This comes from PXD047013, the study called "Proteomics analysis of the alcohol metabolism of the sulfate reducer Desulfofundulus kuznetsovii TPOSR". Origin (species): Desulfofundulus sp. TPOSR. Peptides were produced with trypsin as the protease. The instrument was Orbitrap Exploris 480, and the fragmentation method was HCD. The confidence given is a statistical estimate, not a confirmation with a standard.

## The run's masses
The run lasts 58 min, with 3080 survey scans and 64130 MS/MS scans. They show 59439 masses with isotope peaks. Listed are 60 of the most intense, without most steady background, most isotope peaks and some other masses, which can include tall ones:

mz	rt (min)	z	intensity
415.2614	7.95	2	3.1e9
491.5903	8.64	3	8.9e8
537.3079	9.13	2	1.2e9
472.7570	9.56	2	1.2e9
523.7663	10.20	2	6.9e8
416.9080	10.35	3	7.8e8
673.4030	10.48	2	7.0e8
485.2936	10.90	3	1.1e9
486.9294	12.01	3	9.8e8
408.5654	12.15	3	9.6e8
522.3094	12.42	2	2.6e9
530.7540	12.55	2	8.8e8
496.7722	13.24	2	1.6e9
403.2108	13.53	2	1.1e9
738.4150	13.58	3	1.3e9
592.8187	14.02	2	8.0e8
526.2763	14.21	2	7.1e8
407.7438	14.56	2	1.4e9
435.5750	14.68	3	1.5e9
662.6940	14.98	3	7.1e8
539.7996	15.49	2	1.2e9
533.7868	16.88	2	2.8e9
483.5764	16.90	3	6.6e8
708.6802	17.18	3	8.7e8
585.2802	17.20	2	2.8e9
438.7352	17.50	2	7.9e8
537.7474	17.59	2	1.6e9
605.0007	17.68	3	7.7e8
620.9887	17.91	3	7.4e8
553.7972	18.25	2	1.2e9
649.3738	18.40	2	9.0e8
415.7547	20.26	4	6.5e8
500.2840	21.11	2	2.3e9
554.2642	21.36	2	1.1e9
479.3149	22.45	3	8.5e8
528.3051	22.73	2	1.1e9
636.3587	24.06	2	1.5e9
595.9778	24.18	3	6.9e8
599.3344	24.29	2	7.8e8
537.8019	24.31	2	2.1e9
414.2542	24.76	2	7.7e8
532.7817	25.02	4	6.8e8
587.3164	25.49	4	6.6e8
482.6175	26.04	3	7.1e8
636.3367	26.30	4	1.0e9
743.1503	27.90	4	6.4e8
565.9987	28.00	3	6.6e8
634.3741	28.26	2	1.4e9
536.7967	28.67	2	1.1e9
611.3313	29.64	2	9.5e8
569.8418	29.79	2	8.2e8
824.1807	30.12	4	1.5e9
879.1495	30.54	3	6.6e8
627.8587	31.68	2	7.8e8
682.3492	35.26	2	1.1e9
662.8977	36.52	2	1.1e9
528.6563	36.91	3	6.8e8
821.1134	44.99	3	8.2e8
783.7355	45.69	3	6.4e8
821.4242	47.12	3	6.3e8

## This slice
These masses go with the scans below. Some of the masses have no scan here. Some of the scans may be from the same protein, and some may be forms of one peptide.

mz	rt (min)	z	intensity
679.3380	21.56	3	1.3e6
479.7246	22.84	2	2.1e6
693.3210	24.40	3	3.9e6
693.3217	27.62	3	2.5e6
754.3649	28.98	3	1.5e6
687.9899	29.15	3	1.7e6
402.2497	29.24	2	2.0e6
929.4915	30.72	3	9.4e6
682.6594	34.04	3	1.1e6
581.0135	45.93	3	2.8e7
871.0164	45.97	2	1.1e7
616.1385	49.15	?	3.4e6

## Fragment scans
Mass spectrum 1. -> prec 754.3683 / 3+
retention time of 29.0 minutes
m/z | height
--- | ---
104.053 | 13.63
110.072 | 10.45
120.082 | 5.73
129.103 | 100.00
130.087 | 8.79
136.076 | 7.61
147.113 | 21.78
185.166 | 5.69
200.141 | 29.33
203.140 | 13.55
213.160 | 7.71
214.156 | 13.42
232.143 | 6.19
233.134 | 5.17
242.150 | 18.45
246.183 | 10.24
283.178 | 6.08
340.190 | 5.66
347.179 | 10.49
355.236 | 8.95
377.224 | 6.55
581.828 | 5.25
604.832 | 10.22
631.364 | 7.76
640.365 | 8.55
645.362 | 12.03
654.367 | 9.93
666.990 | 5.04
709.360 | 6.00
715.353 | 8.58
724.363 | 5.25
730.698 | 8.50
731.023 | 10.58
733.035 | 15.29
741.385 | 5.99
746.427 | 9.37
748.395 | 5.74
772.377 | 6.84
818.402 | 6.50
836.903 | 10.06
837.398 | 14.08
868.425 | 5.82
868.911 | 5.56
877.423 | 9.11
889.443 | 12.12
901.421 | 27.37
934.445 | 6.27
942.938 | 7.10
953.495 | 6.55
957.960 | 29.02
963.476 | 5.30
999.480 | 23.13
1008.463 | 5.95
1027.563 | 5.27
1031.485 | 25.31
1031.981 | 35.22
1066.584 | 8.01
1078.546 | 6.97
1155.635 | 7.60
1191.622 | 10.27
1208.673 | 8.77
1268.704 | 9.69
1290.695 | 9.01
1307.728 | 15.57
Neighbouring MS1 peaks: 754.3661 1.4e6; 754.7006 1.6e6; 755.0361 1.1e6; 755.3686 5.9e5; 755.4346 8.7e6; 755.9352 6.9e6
Fragment annotation: 147.113 is y1 +K, 246.183 is y2 +V, 377.224 is y3 +M, 715.353 is y12++, 772.377 is y13++ +N, 836.903 is y14++ +E, 901.421 is y15++ +E, 957.960 is y16++ +I, 1031.485 is y17++ +M[+15.9949], 200.141 is b2 +AK, 347.179 is b3 +M[+15.9949], 877.423 is b15++, 942.938 is b16++ +M, 1008.463 is b17++ +M, 129.103 is y1-H2O, 130.087 is y1-NH3, 999.480 is y17-CH4SO++, 283.178 is b3-CH4SO, 868.425 is b15-H2O++, 868.911 is b15-NH3++, 733.035 is precursor-CH4SO+++, 104.053 is imm. M, 120.082 is imm. F, 136.076 is imm. Y, 837.398 is y14++ M+1, 1031.981 is y17++ M+1
Proposed sequence: AKM[+15.9949]IEENPAYRDFATMMVK (prob. 0.99)
Source protein: Formate--tetrahydrofolate ligase (fhs, A0A1M6DXT7, Desulfofundulus thermosubterraneus)

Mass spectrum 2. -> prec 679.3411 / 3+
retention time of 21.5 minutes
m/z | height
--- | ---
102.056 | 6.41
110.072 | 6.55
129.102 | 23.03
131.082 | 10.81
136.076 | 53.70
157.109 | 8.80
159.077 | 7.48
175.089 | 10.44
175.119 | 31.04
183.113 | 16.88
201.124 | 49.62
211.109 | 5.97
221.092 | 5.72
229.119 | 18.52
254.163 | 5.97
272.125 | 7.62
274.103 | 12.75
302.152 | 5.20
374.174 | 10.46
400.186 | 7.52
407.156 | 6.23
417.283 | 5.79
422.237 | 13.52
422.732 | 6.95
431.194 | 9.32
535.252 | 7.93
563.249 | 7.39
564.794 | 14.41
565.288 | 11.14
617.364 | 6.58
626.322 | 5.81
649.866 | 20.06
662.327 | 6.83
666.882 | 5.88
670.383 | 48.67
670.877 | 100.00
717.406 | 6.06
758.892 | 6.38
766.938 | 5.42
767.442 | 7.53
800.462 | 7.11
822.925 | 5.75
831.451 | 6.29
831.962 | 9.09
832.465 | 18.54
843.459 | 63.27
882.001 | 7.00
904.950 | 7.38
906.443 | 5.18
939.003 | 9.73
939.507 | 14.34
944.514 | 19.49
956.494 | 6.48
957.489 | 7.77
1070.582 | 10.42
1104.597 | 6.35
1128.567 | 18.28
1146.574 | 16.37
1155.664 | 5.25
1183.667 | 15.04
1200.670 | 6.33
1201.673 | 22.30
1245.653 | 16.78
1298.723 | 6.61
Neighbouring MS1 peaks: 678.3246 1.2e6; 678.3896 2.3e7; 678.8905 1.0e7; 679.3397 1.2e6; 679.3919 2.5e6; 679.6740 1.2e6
Fragment annotation: 417.283 is y4, 617.364 is y6 +AE, 843.459 is y8 +PE, 422.237 is y8++, 944.514 is y9 +T, 1146.574 is y10 +W[+15.9949], 1245.653 is y11 +V, 758.892 is y14++ +DGV, 822.925 is y16++ +GA, 229.119 is b2 +EV, 129.102 is y1-H2O, 1128.567 is y10-H2O, 564.794 is y10-H2O++, 565.288 is y10-NH3++, 211.109 is b2-H2O, 374.174 is b3-H2O, 431.194 is b4-H2O, 102.056 is a1, 201.124 is a2, 272.125 is int. DGV, 407.156 is int. YGAD, 136.076 is imm. Y
Proposed sequence: EVYGADGVVW[+15.9949]TPEAEAKAK (prob. 0.90)
Source protein: Formate--tetrahydrofolate ligase (fhs, A0A1M6DXT7, Desulfofundulus thermosubterraneus)

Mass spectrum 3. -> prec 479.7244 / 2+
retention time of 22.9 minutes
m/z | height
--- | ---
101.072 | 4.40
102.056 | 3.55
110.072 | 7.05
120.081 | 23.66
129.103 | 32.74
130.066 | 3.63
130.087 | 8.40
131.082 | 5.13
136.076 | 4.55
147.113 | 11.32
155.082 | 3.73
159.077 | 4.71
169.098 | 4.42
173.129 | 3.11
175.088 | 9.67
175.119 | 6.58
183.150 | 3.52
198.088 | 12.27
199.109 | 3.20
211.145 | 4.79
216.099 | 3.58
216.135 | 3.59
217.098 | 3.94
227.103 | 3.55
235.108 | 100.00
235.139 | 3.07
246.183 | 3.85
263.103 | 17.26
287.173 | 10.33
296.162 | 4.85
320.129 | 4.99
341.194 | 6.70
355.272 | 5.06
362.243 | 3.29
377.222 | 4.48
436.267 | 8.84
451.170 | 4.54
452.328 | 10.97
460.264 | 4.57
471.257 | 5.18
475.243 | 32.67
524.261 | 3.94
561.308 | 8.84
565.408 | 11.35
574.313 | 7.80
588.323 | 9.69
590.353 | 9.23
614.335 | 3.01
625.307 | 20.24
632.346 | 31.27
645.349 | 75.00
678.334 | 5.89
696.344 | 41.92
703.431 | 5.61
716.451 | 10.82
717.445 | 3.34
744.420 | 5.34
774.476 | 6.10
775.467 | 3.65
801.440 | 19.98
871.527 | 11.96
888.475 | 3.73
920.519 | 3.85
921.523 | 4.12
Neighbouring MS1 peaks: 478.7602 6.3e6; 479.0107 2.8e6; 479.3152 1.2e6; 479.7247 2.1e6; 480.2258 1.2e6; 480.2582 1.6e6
Compared with scan 1, the neutral mass is about 1302.65 Da lighter. The peaks in common include that scan's y1, y2 and y3.
Fragment annotation: 147.113 is y1 +K, 246.183 is y2 +V, 377.222 is y3 +M, 524.261 is y4 +M[+15.9949], 625.307 is y5 +T, 696.344 is y6 +A, 263.103 is b2 +DF, 129.103 is y1-H2O, 130.087 is y1-NH3, 460.264 is y4-CH4SO, 561.308 is y5-CH4SO, 632.346 is y6-CH4SO, 678.334 is y6-H2O, 235.108 is a2, 320.129 is int. ATM[+15.9949], 451.170 is int. ATM[+15.9949]M, 120.081 is imm. F
Proposed sequence: DFATM[+15.9949]MVK (prob. 0.95)
Source protein: Formate--tetrahydrofolate ligase (fhs, A0A1M6DXT7, Desulfofundulus thermosubterraneus)
Apparently also in the isolation window: ASGVGIGWGR/2 at m/z 480.26, with 159.077 is b2, 175.119 is y1, 216.099 is b3, 475.243 is y4, 588.323 is y5, 645.349 is y6, 744.420 is y7, 801.440 is y8, 888.475 is y9

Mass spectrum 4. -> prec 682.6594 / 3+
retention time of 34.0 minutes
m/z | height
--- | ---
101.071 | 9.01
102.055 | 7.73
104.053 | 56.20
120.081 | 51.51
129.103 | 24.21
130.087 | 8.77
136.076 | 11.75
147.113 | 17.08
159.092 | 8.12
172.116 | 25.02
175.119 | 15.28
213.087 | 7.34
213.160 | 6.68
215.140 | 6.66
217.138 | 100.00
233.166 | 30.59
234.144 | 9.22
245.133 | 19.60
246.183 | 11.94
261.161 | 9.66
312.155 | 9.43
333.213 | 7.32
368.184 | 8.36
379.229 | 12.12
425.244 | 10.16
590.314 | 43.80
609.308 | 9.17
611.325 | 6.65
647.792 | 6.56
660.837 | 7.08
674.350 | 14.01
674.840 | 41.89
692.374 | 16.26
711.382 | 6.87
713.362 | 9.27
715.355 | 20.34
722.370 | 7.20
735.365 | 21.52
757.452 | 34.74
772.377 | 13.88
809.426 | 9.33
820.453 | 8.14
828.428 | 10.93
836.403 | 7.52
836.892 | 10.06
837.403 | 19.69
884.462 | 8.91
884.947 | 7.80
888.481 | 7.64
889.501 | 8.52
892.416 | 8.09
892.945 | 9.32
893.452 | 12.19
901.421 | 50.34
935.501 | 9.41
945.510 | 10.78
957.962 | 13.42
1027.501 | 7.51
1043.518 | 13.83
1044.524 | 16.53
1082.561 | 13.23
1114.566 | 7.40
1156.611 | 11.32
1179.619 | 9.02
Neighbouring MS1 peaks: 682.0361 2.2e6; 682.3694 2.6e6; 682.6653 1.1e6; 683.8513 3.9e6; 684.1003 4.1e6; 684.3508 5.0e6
Relative to scan 1, this peptide measures about 215.13 Da lighter. Recurring here: scan 1's y1, y2, y12++, y13++, y14++, y15++ and y16++.
Fragment annotation: 147.113 is y1 +K, 246.183 is y2 +V, 609.308 is y5 +TMM, 715.355 is y12++, 772.377 is y13++ +N, 836.892 is y14++ +E, 901.421 is y15++ +E, 957.962 is y16++ +I, 245.133 is b2 +MI, 129.103 is y1-H2O, 130.087 is y1-NH3, 892.416 is y15-H2O++, 217.138 is a2, 102.055 is imm. E, 104.053 is imm. M, 120.081 is imm. F, 136.076 is imm. Y
Proposed sequence: MIEENPAYRDFATMMVK (prob. 0.99)
Source protein: Formate--tetrahydrofolate ligase (fhs, A0A1M6DXT7, Desulfofundulus thermosubterraneus)
Apparently also in the isolation window: FLQTSHISEIMPDVLVSK/3 at m/z 682.03, with 234.144 is y2, 261.161 is b2, 333.213 is y3, 757.452 is y7, 1043.518 is b9, 1156.611 is b10

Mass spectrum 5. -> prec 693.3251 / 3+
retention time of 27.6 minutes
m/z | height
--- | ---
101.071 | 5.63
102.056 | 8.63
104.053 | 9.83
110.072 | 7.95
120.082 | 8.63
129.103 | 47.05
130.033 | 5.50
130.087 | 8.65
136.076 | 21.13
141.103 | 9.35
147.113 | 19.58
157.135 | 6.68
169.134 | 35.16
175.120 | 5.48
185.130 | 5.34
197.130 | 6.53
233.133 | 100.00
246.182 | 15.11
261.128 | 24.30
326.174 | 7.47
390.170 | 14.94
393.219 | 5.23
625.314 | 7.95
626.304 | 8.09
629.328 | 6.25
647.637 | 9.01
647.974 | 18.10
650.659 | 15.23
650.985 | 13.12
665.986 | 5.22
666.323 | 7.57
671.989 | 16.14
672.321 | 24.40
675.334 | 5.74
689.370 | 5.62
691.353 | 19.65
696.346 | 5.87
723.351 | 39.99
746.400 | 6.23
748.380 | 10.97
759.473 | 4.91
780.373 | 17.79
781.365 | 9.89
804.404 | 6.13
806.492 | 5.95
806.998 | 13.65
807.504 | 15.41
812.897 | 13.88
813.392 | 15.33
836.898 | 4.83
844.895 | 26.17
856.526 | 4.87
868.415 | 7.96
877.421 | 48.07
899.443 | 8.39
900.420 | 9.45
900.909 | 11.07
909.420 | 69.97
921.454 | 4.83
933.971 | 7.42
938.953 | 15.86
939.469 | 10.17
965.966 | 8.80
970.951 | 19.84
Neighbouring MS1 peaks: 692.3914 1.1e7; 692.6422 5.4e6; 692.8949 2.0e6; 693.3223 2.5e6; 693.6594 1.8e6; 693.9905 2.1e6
Compared with scan 3, this peptide measures about 1119.52 Da heavier. The peaks in common include scan 3's y1, y2, y5 and y6.
Fragment annotation: 147.113 is y1 +K, 246.182 is y2 +V, 393.219 is y3 +M[+15.9949], 625.314 is y5 +TM, 696.346 is y6 +A, 723.351 is y12++, 780.373 is y13++ +N, 844.895 is y14++ +E, 909.420 is y15++ +E, 965.966 is y16++ +I, 261.128 is b2 +M[+15.9949]I, 390.170 is b3 +E, 129.103 is y1-H2O, 130.087 is y1-NH3, 691.353 is y12-CH4SO++, 748.380 is y13-CH4SO++, 812.897 is y14-CH4SO++, 877.421 is y15-CH4SO++, 900.420 is y15-H2O++, 900.909 is y15-NH3++, 197.130 is b2-CH4SO, 326.174 is b3-CH4SO, 233.133 is a2, 671.989 is precursor-CH4SO+++, 102.056 is imm. E, 104.053 is imm. M, 120.082 is imm. F, 136.076 is imm. Y, 672.321 is precursor-CH4SO+++ M+1, 813.392 is y14-CH4SO++ M+1
Proposed sequence: M[+15.9949]IEENPAYRDFATMM[+15.9949]VK (prob. 0.80); alternatively M[+15.9949]IEENPAYRDFATM[+15.9949]MVK (prob. 0.10)
The doubt is over which residue is modified.
Source protein: Formate--tetrahydrofolate ligase (fhs, A0A1M6DXT7, Desulfofundulus thermosubterraneus)

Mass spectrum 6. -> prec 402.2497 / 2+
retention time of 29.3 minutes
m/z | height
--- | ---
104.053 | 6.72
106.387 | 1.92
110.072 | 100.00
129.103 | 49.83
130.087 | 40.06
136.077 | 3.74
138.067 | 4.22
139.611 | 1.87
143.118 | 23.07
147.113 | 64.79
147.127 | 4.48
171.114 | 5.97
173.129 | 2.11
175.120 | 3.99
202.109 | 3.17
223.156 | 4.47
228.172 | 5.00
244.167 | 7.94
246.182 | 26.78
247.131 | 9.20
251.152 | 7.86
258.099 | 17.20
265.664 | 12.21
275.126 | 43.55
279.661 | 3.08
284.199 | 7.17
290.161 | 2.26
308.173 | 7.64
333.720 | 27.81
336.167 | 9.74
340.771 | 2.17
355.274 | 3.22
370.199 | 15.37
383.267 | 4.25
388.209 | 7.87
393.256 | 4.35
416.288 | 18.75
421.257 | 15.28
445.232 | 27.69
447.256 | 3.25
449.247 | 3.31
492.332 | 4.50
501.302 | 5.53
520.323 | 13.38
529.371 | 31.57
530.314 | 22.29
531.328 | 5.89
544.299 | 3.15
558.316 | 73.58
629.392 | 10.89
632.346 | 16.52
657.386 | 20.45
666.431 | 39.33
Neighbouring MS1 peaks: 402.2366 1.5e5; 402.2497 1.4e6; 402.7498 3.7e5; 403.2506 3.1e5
Fragment annotation: 147.113 is y1 +K, 246.182 is y2 +V, 416.288 is y4 +GI, 529.371 is y5 +I, 666.431 is y6 +H, 333.720 is y6++, 275.126 is b2 +HH, 388.209 is b3 +I, 445.232 is b4 +G, 558.316 is b5 +I, 279.661 is b5++, 657.386 is b6 +V, 129.103 is y1-H2O, 130.087 is y1-NH3, 228.172 is y2-H2O, 370.199 is b3-H2O, 247.131 is a2, 629.392 is a6, 143.118 is int. IG-CO, 171.114 is int. IG, 223.156 is int. HI-CO, 251.152 is int. HI, 284.199 is int. IGI, 308.173 is int. HIG, 383.267 is int. IGIV, 421.257 is int. HIGI, 110.072 is imm. H
Proposed sequence: HHIGIVK (prob. 0.99)
Source protein: Formate--tetrahydrofolate ligase (fhs, A0A1M6DXT7, Desulfofundulus thermosubterraneus)

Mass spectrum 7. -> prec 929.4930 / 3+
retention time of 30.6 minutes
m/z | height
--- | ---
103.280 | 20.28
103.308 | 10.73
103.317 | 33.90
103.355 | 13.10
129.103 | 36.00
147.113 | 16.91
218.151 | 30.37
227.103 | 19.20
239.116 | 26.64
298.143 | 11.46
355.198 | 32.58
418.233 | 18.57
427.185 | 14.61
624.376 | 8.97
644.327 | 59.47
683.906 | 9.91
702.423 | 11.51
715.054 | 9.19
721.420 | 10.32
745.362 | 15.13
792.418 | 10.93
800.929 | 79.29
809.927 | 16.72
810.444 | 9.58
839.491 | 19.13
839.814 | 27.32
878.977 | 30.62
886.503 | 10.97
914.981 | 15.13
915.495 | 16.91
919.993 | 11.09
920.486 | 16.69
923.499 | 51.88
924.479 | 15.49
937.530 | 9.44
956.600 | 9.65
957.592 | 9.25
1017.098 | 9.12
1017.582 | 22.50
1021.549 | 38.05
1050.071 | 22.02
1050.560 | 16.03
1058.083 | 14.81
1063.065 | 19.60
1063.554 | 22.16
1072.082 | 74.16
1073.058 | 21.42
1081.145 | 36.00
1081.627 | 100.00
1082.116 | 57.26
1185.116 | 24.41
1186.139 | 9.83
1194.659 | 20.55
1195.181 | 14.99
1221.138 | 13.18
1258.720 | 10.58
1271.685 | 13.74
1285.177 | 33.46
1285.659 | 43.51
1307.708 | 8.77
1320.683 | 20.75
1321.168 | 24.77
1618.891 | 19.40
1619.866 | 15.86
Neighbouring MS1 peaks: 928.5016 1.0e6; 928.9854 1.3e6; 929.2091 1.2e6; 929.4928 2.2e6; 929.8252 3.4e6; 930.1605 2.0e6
Fragment annotation: none made
Proposed sequence: unassigned

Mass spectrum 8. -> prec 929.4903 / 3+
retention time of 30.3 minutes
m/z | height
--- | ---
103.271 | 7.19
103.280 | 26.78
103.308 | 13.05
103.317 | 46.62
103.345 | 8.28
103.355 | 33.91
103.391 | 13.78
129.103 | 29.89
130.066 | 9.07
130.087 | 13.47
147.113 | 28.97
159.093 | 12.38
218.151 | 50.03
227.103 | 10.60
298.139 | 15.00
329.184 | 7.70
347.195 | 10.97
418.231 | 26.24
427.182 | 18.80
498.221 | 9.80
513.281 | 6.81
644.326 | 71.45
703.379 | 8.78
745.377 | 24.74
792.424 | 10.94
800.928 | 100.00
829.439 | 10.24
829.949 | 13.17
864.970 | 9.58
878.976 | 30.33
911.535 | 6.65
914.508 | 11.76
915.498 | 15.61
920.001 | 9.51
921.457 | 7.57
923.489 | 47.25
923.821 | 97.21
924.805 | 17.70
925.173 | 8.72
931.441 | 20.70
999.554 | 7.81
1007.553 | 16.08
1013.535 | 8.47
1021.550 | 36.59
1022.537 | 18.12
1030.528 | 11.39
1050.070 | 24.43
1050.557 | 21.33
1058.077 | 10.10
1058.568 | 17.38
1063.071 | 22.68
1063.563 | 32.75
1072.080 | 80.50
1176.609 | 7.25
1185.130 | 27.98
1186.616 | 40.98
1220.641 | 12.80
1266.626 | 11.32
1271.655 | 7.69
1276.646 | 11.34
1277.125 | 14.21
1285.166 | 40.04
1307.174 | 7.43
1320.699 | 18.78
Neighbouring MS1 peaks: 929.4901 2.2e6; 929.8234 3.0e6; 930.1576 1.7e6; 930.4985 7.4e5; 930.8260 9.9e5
Fragment annotation: none made
Proposed sequence: none found

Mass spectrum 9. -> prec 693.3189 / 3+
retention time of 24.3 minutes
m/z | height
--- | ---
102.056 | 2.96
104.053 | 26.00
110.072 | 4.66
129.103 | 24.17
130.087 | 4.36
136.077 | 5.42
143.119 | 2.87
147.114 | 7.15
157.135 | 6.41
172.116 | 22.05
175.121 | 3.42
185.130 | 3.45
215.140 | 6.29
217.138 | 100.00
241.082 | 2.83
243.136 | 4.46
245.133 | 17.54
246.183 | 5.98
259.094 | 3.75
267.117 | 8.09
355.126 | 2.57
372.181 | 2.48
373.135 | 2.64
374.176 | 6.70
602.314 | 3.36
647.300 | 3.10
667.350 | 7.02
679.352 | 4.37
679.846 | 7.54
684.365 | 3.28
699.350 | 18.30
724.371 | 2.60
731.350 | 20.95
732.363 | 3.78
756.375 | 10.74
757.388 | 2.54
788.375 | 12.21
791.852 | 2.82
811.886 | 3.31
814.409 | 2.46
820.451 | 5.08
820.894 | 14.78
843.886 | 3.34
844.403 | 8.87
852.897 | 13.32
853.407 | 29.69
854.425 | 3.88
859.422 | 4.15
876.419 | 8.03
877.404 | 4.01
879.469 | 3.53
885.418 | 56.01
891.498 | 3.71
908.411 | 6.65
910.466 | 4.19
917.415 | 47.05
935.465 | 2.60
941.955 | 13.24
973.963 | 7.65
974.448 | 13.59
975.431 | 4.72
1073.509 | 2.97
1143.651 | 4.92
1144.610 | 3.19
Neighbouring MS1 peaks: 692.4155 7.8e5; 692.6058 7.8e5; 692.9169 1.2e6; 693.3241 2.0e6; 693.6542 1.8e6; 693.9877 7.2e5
Against scan 4, this peptide measures about 31.98 Da heavier. Recurring here: scan 4's b2, y1 and y2. Moved by the same mass, divided by the ion's charge: scan 4's y12++ to 731.350, y13++ to 788.375, y14++ to 852.897, y15++ to 917.415, y16++ to 973.963.
Fragment annotation: 147.114 is y1 +K, 246.183 is y2 +V, 859.422 is y7, 974.448 is y8 +D, 647.300 is y10++ +YR, 731.350 is y12++ +PA, 788.375 is y13++ +N, 852.897 is y14++ +E, 917.415 is y15++ +E, 973.963 is y16++ +I, 245.133 is b2 +MI, 374.176 is b3 +E, 129.103 is y1-H2O, 130.087 is y1-NH3, 699.350 is y12-CH4SO++, 756.375 is y13-CH4SO++, 820.894 is y14-CH4SO++, 843.886 is y14-H2O++, 885.418 is y15-CH4SO++, 908.411 is y15-H2O++, 941.955 is y16-CH4SO++, 217.138 is a2, 215.140 is int. IE-CO, 241.082 is int. EE-H2O, 243.136 is int. IE, 259.094 is int. EE, 355.126 is int. EEN-H2O, 372.181 is int. IEE, 373.135 is int. EEN, 102.056 is imm. E, 104.053 is imm. M, 136.077 is imm. Y
Proposed sequence: MIEENPAYRDFATM[+15.9949]M[+15.9949]VK (prob. 0.99)
Source protein: Formate--tetrahydrofolate ligase (fhs, A0A1M6DXT7, Desulfofundulus thermosubterraneus)

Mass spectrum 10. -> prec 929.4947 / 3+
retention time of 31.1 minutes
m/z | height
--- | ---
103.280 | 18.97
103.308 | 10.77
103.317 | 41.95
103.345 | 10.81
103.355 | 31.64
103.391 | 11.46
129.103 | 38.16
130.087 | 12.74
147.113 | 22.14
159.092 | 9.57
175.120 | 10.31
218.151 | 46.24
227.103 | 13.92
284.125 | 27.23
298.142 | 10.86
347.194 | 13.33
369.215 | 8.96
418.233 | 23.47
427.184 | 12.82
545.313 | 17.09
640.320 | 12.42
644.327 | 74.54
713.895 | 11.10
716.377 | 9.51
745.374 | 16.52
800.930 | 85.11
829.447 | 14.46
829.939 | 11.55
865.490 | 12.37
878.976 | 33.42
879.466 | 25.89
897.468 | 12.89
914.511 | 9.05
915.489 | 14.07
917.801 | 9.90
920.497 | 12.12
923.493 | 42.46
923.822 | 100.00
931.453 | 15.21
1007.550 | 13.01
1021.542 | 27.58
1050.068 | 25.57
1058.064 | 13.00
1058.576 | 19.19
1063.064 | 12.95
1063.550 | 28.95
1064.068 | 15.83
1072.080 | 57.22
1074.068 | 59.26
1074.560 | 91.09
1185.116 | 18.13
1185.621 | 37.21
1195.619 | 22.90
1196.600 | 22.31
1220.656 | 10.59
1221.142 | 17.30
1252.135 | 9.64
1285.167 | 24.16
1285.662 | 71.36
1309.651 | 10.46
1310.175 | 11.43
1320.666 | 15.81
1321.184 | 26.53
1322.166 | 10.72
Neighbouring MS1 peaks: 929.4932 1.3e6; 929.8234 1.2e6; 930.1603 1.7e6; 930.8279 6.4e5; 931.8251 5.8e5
Fragment annotation: none made
Proposed sequence: none found

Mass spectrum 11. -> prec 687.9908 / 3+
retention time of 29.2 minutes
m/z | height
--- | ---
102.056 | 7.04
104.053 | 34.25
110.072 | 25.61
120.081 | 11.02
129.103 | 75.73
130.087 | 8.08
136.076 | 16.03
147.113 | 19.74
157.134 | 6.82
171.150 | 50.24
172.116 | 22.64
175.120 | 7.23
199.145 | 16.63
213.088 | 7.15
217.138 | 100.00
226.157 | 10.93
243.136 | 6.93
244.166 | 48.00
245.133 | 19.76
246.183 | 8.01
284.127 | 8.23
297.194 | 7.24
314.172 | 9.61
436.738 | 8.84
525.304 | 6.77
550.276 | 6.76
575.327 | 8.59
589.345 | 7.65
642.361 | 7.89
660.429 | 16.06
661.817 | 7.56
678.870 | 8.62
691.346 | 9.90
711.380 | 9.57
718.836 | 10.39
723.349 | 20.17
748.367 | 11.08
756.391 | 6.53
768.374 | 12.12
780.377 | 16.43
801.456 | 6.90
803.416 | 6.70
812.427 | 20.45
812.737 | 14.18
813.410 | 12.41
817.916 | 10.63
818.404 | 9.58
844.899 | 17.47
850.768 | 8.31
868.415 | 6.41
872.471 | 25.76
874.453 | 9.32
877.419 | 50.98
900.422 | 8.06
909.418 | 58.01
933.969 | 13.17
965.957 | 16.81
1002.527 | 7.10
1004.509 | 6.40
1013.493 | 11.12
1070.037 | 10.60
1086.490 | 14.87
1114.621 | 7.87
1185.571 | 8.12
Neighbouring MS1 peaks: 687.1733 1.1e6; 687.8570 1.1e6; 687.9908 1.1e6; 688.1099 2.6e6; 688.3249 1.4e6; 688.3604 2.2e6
Compared with scan 9, this peptide measures about 15.98 Da lighter. Recurring here: scan 9's b2, y1 and y2. Moved by the same mass, divided by the ion's charge: that scan's y12++ to 723.349, y13++ to 780.377, y14++ to 844.899, y15++ to 909.418, y16++ to 965.957.
Fragment annotation: 147.113 is y1 +K, 246.183 is y2 +V, 723.349 is y12++, 780.377 is y13++ +N, 844.899 is y14++ +E, 909.418 is y15++ +E, 965.957 is y16++ +I, 245.133 is b2 +MI, 129.103 is y1-H2O, 130.087 is y1-NH3, 877.419 is y15-CH4SO++, 900.422 is y15-H2O++, 217.138 is a2, 102.056 is imm. E, 104.053 is imm. M, 120.081 is imm. F, 136.076 is imm. Y
Proposed sequence: MIEENPAYRDFATM[+15.9949]MVK (prob. 0.50); alternatively MIEENPAYRDFATMM[+15.9949]VK (prob. 0.40)
The doubt is over which residue is modified.
Source protein: Formate--tetrahydrofolate ligase (fhs, A0A1M6DXT7, Desulfofundulus thermosubterraneus)
Apparently also in the isolation window: VVDPAKIDYLVVNHVEMDHSGSVPK/4 at m/z 687.86, with 199.145 is b2, 244.166 is y2, 314.172 is b3, 711.380 is y7, 1086.490 is y10, 1114.621 is b10, 1185.571 is y11

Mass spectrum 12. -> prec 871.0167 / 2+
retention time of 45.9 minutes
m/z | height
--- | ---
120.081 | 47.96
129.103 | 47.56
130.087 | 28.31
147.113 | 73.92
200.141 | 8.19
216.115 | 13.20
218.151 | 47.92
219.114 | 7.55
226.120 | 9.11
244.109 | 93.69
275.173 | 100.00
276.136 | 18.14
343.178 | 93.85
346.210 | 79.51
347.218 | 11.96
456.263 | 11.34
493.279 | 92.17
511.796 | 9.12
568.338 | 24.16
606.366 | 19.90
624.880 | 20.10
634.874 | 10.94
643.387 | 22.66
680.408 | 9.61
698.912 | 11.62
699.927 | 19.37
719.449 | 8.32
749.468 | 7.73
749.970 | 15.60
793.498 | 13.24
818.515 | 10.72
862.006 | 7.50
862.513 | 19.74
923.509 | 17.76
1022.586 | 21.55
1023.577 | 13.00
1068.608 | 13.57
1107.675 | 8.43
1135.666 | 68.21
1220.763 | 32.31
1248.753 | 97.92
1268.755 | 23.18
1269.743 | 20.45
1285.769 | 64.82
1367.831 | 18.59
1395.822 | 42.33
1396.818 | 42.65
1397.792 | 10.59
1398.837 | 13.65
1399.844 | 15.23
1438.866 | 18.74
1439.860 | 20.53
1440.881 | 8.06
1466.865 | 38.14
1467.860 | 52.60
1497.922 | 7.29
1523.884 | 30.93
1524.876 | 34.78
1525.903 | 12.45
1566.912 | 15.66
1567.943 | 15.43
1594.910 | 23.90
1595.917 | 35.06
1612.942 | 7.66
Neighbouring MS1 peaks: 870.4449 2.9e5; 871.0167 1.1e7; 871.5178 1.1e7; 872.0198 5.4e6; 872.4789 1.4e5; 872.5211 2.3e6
Fragment annotation: 147.113 is y1 +K, 218.151 is y2 +A, 275.173 is y3 +G, 346.210 is y4 +A, 493.279 is y5 +F, 606.366 is y6 +I, 719.449 is y7 +L, 818.515 is y8 +V, 1285.769 is y12, 643.387 is y12++, 699.927 is y13++ +L, 1497.922 is y14 +V, 749.468 is y14++, 244.109 is b2 +GW, 343.178 is b3 +V, 456.263 is b4 +L, 923.509 is b8, 1022.586 is b9 +V, 511.796 is b9++, 1135.666 is b10 +L, 568.338 is b10++, 1248.753 is b11 +I, 624.880 is b11++, 1395.822 is b12 +F, 1466.865 is b13 +A, 1523.884 is b14 +G, 1594.910 is b15 +A, 129.103 is y1-H2O, 130.087 is y1-NH3, 200.141 is y2-H2O, 634.874 is y12-NH3++, 216.115 is a2, 1107.675 is a10, 1220.763 is a11, 1367.831 is a12, 1438.866 is a13, 862.006 is precursor-H2O++, 219.114 is int. FA, 276.136 is int. FAG, 680.408 is int. PVRDVL, 120.081 is imm. F, 1396.818 is b12 M+1, 1439.860 is a13 M+1, 1467.860 is b13 M+1, 1524.876 is b14 M+1, 1595.917 is b15 M+1
Proposed sequence: GWVLPVRDVLIFAGAK (prob. 0.99)
Source protein: Formate--tetrahydrofolate ligase (fhs, A0A1M6DXT7, Desulfofundulus thermosubterraneus)

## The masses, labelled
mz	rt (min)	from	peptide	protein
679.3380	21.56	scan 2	EVYGADGVVW[+15.9949]TPEAEAKAK	fhs
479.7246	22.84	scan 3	DFATM[+15.9949]MVK	fhs
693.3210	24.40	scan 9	MIEENPAYRDFATM[+15.9949]M[+15.9949]VK	fhs
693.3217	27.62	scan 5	M[+15.9949]IEENPAYRDFATMM[+15.9949]VK (site uncertain)	fhs
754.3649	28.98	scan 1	AKM[+15.9949]IEENPAYRDFATMMVK	fhs
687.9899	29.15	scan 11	MIEENPAYRDFATM[+15.9949]MVK (site uncertain)	fhs
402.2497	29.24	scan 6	HHIGIVK	fhs
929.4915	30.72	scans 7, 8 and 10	unknown	-
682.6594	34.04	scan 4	MIEENPAYRDFATMMVK	fhs
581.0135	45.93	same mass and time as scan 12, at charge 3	GWVLPVRDVLIFAGAK	fhs
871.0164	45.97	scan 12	GWVLPVRDVLIFAGAK	fhs
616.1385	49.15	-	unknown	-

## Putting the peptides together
- Scans 1, 2, 3, 4, 5, 6, 9, 11 and 12: 6 peptides of Formate--tetrahydrofolate ligase (fhs, A0A1M6DXT7, Desulfofundulus thermosubterraneus). These scans cover residues 391-397, 482-517 and 534-549 of its 586 residues.